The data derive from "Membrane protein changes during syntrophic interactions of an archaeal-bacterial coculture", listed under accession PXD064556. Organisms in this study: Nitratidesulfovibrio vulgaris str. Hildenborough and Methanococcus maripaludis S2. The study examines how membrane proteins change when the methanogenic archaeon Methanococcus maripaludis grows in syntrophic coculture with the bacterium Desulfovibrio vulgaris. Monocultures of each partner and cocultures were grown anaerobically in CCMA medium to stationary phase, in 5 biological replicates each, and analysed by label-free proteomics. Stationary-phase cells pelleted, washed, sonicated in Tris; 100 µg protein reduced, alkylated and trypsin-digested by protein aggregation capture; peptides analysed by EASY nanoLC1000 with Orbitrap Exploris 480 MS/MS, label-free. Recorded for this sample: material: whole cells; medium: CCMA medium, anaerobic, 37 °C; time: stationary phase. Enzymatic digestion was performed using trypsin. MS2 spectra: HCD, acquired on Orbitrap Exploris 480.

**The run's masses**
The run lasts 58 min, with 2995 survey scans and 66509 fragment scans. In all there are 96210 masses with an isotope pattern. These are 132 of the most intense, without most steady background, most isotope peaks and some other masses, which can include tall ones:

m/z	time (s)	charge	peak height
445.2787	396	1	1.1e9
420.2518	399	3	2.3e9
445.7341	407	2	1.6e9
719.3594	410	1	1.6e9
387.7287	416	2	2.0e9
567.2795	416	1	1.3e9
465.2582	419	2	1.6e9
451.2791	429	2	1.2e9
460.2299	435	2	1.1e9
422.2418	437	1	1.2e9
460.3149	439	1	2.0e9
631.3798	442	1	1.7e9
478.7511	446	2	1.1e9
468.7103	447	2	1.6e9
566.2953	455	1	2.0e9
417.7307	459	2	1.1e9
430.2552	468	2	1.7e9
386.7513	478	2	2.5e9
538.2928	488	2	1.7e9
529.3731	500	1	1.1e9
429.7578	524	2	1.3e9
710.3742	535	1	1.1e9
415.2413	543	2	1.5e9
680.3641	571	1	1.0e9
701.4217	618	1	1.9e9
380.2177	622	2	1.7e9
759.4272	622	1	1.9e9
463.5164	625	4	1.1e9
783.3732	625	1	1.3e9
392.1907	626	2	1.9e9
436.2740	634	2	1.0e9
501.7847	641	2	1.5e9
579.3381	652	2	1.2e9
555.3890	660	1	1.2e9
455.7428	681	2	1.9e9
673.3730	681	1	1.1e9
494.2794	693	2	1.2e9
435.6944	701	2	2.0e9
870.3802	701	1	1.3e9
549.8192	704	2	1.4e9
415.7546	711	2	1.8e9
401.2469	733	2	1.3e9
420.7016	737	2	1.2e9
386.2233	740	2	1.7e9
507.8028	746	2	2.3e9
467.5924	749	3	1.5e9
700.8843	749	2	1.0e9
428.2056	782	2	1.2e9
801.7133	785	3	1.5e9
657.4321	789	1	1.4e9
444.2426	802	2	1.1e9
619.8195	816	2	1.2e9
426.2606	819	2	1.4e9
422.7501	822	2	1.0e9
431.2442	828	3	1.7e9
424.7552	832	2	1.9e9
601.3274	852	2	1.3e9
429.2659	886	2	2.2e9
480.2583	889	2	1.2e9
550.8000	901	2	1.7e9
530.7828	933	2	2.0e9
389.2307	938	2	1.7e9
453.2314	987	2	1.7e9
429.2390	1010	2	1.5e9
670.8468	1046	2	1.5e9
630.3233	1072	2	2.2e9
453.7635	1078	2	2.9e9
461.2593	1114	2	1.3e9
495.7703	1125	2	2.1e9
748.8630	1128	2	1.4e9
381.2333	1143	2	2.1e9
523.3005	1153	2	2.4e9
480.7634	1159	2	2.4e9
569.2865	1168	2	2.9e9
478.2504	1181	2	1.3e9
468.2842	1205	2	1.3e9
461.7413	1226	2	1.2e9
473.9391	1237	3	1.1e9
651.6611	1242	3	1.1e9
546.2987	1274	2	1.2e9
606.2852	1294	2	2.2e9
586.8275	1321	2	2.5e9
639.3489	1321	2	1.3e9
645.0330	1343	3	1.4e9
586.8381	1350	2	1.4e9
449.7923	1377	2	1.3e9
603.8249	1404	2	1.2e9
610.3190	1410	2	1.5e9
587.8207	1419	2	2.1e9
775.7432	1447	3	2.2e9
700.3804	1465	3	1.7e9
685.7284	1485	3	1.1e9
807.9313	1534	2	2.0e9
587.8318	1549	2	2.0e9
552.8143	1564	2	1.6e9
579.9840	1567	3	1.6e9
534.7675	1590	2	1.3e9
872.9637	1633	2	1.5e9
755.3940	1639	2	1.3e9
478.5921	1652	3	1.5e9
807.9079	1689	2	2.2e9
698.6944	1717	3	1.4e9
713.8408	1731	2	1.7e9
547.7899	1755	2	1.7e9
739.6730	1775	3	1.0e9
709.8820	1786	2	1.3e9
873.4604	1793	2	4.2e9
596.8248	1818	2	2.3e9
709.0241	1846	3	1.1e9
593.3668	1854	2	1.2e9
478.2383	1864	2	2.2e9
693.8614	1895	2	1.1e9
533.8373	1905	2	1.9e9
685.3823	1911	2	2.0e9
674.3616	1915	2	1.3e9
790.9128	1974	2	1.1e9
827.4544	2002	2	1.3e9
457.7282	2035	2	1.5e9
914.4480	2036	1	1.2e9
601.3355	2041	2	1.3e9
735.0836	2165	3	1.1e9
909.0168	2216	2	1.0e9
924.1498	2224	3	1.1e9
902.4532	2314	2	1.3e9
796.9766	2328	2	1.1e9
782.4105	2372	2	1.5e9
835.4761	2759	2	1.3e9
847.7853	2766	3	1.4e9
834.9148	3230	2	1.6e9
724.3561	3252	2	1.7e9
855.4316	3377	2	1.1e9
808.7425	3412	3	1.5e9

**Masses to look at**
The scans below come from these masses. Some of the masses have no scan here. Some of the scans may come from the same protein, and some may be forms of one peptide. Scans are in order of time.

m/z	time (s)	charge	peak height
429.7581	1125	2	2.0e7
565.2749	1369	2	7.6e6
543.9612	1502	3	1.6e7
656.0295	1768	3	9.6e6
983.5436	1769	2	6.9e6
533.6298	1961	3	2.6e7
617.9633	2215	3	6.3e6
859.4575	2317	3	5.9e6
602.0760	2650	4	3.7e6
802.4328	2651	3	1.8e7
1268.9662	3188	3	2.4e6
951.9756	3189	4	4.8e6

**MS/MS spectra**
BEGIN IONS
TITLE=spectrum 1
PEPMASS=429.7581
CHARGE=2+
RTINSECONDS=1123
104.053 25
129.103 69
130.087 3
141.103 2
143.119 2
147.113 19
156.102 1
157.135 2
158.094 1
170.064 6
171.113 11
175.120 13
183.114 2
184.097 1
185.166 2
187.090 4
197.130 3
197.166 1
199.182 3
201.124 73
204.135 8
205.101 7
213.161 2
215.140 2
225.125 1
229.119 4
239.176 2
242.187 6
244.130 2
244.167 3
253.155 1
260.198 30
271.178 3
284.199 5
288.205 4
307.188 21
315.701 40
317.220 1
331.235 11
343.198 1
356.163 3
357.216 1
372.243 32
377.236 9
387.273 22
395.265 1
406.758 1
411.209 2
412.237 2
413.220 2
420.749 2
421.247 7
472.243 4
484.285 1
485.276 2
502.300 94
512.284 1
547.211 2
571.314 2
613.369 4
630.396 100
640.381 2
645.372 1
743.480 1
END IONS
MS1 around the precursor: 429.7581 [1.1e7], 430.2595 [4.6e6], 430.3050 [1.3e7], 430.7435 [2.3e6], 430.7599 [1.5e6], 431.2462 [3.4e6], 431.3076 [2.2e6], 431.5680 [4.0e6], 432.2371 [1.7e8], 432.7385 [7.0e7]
What each peak is:
158.094: y1-NH3
175.120: y1
185.166: int. VL-CO
201.124: a2
213.161: int. VL
229.119: b2
242.187: int. IK
244.130: int. KD
271.178: y2-NH3
288.205: y2
307.188: y5-NH3++
315.701: y5++
343.198: int. KDV
357.216: b3
372.243: y6++
387.273: y3
420.749: p-H2O++
421.247: p-NH3++
472.243: b4
484.285: y4-H2O
485.276: y4-NH3
502.300: y4
571.314: b5
613.369: y5-NH3
630.396: y5
743.480: y6
Top hit: DIKDVLR
Confidence: very likely

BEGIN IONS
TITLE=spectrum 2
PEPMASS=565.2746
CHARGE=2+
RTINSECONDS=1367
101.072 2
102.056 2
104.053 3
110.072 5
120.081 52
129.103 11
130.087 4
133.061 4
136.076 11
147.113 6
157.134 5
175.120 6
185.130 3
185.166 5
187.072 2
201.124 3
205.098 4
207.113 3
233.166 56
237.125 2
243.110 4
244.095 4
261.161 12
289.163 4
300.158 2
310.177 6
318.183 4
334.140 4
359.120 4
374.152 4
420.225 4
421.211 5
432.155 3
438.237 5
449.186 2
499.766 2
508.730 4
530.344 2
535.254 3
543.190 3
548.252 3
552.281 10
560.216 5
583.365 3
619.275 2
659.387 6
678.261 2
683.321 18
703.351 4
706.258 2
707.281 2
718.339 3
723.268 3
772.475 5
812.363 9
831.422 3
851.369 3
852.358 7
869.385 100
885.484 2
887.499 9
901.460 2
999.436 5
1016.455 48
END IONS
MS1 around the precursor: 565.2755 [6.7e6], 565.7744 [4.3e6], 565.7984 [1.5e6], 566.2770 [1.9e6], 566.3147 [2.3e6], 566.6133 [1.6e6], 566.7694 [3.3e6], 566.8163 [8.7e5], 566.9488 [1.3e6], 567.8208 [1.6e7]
What each peak is:
101.072: imm(Q)
102.056: imm(E)
104.053: imm(M)
120.081: imm(F)
129.103: y1-H2O
130.087: y1-NH3
136.076: imm(Y)
147.113: y1
205.098: int. FG
233.166: a2
243.110: int. NQ
261.161: b2
310.177: y2
318.183: b3
334.140: int. FGE
374.152: int. MNQ
420.225: y3-H2O
421.211: y3-NH3
432.155: int. GEMN
438.237: y3
508.730: y8++
535.254: y4-NH3
552.281: y4
683.321: y5
812.363: y6
851.369: y7-H2O
852.358: y7-NH3
869.385: y7
999.436: y8-NH3
1016.455: y8
Top hit: IFGEMNQYK
Confidence: near certain
Probably co-isolated: ADLLVEDAER/2 at m/z 565.79, with y1 175.120, b2 187.072, b3 300.158, y5 619.275, y6 718.339, y7 831.422

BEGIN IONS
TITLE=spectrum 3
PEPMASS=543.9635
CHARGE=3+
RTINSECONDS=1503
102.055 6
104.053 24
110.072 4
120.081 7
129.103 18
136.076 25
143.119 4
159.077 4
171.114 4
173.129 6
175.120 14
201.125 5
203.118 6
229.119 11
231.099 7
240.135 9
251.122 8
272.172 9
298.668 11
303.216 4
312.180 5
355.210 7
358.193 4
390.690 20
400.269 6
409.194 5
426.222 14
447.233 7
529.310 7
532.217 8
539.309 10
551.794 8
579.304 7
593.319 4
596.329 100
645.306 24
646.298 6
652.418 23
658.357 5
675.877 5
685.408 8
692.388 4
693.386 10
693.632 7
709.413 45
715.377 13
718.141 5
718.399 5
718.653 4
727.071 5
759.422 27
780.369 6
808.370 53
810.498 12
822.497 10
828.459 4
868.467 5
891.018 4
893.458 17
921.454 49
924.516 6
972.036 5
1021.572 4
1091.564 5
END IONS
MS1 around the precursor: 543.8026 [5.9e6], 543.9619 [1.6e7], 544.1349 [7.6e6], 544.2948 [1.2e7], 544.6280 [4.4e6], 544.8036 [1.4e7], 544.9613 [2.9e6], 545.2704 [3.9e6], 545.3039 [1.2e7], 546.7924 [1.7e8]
What each peak is:
102.055: imm(E)
104.053: imm(M)
110.072: imm(H)
136.076: imm(Y)
143.119: int. IG-CO
171.114: int. IG
175.120: y1
201.125: int. DI-CO
229.119: int. DI
298.668: y5++
312.180: y2
355.210: y6++
409.194: y3-NH3
426.222: y3
532.217: b4
539.309: y4
579.304: y5-NH3
596.329: y5
645.306: b5
692.388: y6-NH3
709.413: y6
780.369: a6
808.370: b6
822.497: y7
893.458: a7
921.454: b7
1091.564: b9
Top hit: MERDIYLIGLNHR
Confidence: very likely

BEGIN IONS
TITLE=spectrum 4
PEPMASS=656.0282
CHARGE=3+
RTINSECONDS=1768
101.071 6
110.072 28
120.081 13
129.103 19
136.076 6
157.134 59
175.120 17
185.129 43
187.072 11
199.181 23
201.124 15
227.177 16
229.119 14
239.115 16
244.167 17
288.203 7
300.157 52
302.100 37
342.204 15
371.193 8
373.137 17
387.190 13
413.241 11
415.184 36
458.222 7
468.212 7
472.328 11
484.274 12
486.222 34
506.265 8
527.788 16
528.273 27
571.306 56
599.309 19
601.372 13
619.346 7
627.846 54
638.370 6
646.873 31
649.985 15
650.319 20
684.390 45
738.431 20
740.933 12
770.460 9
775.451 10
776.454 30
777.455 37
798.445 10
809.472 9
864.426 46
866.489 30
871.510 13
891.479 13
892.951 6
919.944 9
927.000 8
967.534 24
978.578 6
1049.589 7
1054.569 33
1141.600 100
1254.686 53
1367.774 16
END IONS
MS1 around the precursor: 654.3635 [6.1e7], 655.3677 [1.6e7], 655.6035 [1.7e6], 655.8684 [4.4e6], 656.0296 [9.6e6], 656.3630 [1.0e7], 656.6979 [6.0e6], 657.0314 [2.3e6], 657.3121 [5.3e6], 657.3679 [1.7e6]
What each peak is:
110.072: imm(H)
157.134: a2
175.120: y1
185.129: b2
187.072: int. AD
199.181: int. II-CO
201.124: int. IS
227.177: int. II
229.119: int. DI
288.203: y2
300.157: b3
302.100: int. DAD
342.204: int. DII
371.193: b4
373.137: int. ADAD
413.241: int. ADII
415.184: int. DADI
468.212: b5-H2O
472.328: y4
484.274: y9++
486.222: b5
527.788: y10++
571.306: y11++
599.309: b6
601.372: y5
627.846: y12++
684.390: y13++
738.431: y6
740.933: y14++
798.445: y15++
809.472: y7
866.489: y8
891.479: y17++
927.000: y18++
967.534: y9
1054.569: y10
1141.600: y11
1254.686: y12
1367.774: y13
Top hit: LADADIIISSTGAHEAIIR
Confidence: near certain

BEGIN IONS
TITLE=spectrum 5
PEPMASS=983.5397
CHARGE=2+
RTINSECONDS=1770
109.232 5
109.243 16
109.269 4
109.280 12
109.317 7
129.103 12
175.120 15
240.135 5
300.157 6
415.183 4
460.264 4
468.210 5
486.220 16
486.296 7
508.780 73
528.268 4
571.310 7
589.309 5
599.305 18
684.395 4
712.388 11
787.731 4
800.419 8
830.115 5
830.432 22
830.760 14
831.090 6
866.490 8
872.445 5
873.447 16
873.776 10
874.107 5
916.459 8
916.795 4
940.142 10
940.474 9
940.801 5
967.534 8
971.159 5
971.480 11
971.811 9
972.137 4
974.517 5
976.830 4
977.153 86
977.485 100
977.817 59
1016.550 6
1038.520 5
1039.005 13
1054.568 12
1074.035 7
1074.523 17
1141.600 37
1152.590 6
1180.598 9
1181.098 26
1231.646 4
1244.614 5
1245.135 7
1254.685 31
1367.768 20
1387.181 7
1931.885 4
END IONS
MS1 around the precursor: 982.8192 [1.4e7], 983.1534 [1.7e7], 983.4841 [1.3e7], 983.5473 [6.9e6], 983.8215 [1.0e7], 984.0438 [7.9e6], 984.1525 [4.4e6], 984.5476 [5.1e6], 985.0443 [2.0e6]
The same neutral mass as scan 4, at another charge and at about the same time. The peaks in common include that scan's y1, y8, y9, y10, y11, y12, y13 and y13++.
What each peak is:
175.120: y1
300.157: b3
415.183: int. DADI
468.210: b5-H2O
486.220: b5
571.310: a6
599.305: b6
684.395: y13++
712.388: b7
866.490: y8
967.534: y9
1054.568: y10
1141.600: y11
1254.685: y12
1367.768: y13
Top hit: LADADIIISSTGAHEAIIR
Confidence: near certain

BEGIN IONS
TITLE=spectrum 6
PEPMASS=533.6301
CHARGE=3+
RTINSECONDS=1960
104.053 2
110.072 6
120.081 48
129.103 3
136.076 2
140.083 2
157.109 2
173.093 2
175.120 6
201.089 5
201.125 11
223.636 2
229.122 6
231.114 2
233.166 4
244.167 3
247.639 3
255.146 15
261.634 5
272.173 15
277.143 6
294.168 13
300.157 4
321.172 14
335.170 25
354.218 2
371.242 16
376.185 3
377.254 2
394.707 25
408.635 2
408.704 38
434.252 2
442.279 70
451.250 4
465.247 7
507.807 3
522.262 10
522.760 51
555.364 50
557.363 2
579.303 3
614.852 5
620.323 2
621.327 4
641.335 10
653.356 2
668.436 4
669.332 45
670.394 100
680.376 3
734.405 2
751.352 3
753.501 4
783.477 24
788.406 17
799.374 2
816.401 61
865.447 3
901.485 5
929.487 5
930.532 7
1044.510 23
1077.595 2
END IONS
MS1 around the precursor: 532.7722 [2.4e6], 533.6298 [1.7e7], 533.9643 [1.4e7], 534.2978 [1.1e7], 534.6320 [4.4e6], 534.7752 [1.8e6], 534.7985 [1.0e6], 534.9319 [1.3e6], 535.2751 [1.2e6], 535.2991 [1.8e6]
What each peak is:
104.053: imm(M)
110.072: imm(H)
120.081: imm(F)
157.109: y1-H2O
175.120: y1
255.146: y2-NH3
261.634: b4++
272.173: y2
277.143: b2-NH3
294.168: b2
300.157: int. DIA
335.170: b5++
354.218: y3-NH3
371.242: y3
408.704: b6++
442.279: y4
465.247: b7++
522.262: b4
522.760: b8++
555.364: y5
579.303: b9++
641.335: a5
653.356: y11++
669.332: b5
670.394: y6
751.352: int. PMFFID
783.477: y7
788.406: a6
799.374: b6-NH3
816.401: b6
901.485: a7
929.487: b7
1044.510: b8
Top hit: HRPMFFIDIAVPR
Confidence: near certain

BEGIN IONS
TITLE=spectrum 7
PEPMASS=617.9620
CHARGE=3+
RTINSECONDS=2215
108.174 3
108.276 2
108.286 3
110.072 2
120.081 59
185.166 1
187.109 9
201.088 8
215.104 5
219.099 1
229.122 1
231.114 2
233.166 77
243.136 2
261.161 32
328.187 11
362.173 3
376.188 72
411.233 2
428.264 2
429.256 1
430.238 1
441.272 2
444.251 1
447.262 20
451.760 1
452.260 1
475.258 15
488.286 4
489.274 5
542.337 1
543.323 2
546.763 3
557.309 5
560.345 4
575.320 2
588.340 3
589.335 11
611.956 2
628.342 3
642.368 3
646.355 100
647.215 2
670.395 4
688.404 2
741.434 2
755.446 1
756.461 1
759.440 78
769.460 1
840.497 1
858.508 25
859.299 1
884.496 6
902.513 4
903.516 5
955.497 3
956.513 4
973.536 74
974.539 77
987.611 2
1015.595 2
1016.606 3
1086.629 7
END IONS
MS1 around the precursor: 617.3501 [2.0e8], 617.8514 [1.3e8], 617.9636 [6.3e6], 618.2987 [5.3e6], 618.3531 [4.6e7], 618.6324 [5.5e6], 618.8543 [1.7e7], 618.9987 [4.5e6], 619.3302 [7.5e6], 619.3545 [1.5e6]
What each peak is:
110.072: imm(H)
120.081: imm(F)
546.763: y8++
611.956: p-H2O+++
Top hit: QFNGEAIHFEDLFER
Confidence: toss-up
Probably co-isolated: FLDVLGTRIEA/2 at m/z 617.35, with y2 219.099, b2 261.161, b3 376.188, b4 475.258, y4 488.286, b5 588.340, y5 589.335, y6 646.355, y7 759.440, y8 858.508, b8 902.513, y9 973.536, b9 1015.595

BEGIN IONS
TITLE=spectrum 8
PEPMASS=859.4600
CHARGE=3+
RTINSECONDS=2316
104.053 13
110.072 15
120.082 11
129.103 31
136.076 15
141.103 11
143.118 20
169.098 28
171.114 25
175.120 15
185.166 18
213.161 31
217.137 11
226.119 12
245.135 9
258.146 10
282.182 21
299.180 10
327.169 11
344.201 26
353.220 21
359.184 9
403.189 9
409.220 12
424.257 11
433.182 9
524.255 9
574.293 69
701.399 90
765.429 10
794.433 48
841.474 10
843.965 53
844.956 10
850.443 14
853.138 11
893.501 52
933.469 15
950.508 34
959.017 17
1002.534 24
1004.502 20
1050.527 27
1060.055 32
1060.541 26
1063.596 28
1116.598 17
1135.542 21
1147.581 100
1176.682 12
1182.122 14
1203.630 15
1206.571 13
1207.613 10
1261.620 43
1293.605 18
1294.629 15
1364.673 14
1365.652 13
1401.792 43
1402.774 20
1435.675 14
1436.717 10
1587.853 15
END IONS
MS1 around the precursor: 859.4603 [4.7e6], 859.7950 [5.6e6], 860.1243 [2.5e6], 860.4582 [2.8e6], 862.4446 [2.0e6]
What each peak is:
104.053: imm(M)
136.076: imm(Y)
143.118: a2
171.114: b2
175.120: y1
226.119: int. PQ
258.146: b3
327.169: b4-H2O
409.220: y3
524.255: y4
701.399: y12++
765.429: y6
794.433: y14++
843.965: y15++
893.501: y7
950.508: y8
959.017: y17++
1002.534: y18++
1060.055: y19++
1063.596: y9
1116.598: y20++
1176.682: y10
1203.630: y22++
1401.792: y12
1587.853: y14
Top hit: VASSLDSMVVGEPQILGQLKDAYR
Confidence: near certain

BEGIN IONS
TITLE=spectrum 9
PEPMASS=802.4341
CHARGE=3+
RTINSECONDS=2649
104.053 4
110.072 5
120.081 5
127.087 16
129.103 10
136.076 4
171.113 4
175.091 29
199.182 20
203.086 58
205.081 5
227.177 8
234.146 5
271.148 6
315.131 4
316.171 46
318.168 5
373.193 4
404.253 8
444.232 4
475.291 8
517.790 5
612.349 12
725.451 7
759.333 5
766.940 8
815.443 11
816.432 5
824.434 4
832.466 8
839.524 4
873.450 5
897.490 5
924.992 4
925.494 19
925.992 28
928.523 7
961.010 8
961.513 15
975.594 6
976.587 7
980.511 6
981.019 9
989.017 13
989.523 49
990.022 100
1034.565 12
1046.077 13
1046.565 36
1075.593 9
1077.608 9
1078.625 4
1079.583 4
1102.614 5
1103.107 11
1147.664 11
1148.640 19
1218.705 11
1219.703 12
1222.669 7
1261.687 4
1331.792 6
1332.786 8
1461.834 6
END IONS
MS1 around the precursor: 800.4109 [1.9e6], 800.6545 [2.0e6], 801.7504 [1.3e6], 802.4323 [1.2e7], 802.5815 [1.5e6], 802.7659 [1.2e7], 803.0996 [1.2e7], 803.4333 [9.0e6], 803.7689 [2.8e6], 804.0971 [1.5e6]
What each peak is:
104.053: imm(M)
110.072: imm(H)
129.103: y1-H2O
175.091: a2
203.086: b2
234.146: y2
315.131: int. GAGE
316.171: b3
404.253: y4
475.291: y5
612.349: y6
924.992: y18++
980.511: y20-NH3++
981.019: y20-NH3++ isotope
989.017: y20++
1147.664: y11
1218.705: y12
1219.703: y12 isotope
1331.792: y13
1332.786: y13 isotope
Top hit: AMLIGAGEMAELAATHLLHAGISK
Confidence: very likely

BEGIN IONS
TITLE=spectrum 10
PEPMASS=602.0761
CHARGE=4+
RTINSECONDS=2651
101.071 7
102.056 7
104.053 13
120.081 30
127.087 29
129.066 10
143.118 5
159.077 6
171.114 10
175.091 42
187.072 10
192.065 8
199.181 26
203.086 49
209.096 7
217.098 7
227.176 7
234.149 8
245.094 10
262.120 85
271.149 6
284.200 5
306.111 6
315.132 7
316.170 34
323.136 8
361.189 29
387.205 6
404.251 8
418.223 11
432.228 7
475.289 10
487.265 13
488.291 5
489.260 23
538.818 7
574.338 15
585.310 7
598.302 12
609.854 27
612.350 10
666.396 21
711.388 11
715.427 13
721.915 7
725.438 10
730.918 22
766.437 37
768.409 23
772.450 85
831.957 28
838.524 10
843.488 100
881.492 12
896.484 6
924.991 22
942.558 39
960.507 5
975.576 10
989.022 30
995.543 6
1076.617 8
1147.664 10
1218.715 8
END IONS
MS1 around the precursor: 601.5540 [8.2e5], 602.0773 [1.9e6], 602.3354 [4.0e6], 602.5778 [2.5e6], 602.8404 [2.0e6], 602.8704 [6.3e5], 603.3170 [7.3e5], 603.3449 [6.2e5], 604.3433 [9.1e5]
The same neutral mass as scan 9, at another charge and at about the same time. Shared peaks include scan 9's y2, y4, y5, y6, y11, y12, y18++ and y20++.
What each peak is:
101.071: int. GA-CO
102.056: imm(E)
104.053: imm(M)
129.066: int. GA
143.118: int. IG-CO
159.077: int. GE-CO
171.114: int. IG
175.091: a2
187.072: int. GE
199.181: int. LI-CO
203.086: b2
227.176: int. LI
234.149: y2
284.200: int. LIG
315.132: int. GAGE
316.170: b3
404.251: y4
475.289: y5
488.291: y9++
538.818: y10++
574.338: y11++
609.854: y12++
612.350: y6
666.396: y13++
721.915: y14-H2O++
725.438: y7
730.918: y14++
766.437: y15++
831.957: y16++
838.524: y8
896.484: y17++
924.991: y18++
960.507: y19++
975.576: y9
989.022: y20++
1076.617: y10
1147.664: y11
1218.715: y12
Top hit: AMLIGAGEMAELAATHLLHAGISK
Confidence: near certain
Probably co-isolated: FNVAGLIAGWR/2 at m/z 602.34, with b2 262.120, b3 361.189, y3 418.223, b4 432.228, y4 489.260, y6 715.427, y7 772.450, y8 843.488, y9 942.558

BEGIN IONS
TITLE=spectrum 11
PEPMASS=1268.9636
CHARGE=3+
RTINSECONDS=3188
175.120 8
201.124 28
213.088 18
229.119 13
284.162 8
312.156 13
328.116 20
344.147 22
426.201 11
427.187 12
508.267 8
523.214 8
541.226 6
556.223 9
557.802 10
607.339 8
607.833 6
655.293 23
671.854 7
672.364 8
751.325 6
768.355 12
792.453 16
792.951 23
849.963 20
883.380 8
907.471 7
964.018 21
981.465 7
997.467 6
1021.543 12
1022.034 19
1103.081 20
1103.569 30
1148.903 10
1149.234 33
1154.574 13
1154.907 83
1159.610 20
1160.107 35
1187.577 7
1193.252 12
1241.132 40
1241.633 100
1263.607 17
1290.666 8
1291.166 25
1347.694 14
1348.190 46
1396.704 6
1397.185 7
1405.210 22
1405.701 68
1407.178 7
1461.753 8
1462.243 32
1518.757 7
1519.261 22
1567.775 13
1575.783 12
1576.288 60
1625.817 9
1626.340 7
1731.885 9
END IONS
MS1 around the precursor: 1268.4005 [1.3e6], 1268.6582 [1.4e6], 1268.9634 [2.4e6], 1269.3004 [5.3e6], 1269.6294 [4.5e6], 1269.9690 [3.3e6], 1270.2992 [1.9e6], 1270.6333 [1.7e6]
What each peak is:
175.120: y1
201.124: a2
229.119: b2
312.156: int. PDV
328.116: int. DPD
344.147: b3
426.201: int. PDVN
508.267: y8++
556.223: b5
557.802: y9++
607.339: y10++
655.293: b6
671.854: y11++
751.325: b7-H2O
792.453: y13++
792.951: y13++ isotope
849.963: y14++
883.380: b8
907.471: y15++
964.018: y16++
1021.543: y17++
1103.081: y18++
1154.574: y29+++
1159.610: y19++
1160.107: y19++ isotope
1241.132: y20++
1241.633: y20++ isotope
1290.666: y21++
1291.166: y21++ isotope
1347.694: y22++
1396.704: y23-NH3++
1405.210: y23++
1405.701: y23++ isotope
1461.753: y24++
1518.757: y25++
1519.261: y25++ isotope
1575.783: y26++
Top hit: DIDPDVNNLDNVYLYDIDDLKEVVEENLAQRR
Confidence: near certain

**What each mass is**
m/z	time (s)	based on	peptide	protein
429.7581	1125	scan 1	DIKDVLR	hemA
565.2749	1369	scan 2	IFGEMNQYK	hemA
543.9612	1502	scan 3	MERDIYLIGLNHR	hemA
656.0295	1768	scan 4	LADADIIISSTGAHEAIIR	hemA
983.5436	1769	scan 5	LADADIIISSTGAHEAIIR	hemA
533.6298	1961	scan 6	HRPMFFIDIAVPR	hemA
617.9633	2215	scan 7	QFNGEAIHFEDLFER (uncertain)	hemA, if the peptide is right
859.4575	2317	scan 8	VASSLDSMVVGEPQILGQLKDAYR	hemA
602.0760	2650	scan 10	AMLIGAGEMAELAATHLLHAGISK	hemA
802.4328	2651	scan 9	AMLIGAGEMAELAATHLLHAGISK	hemA
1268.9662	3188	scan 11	DIDPDVNNLDNVYLYDIDDLKEVVEENLAQRR	hemA
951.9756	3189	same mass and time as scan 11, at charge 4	DIDPDVNNLDNVYLYDIDDLKEVVEENLAQRR	hemA

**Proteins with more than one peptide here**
- Scans 1, 2, 3, 4, 5, 6, 8, 9, 10 and 11: 8 peptides of Glutamyl-tRNA reductase (hemA, Q72C23, Nitratidesulfovibrio vulgaris). These scans cover residues 1-13, 103-126, 176-208, 240-258, 261-267 and 271-315 of its 440 residues. Scan 7 may belong here too.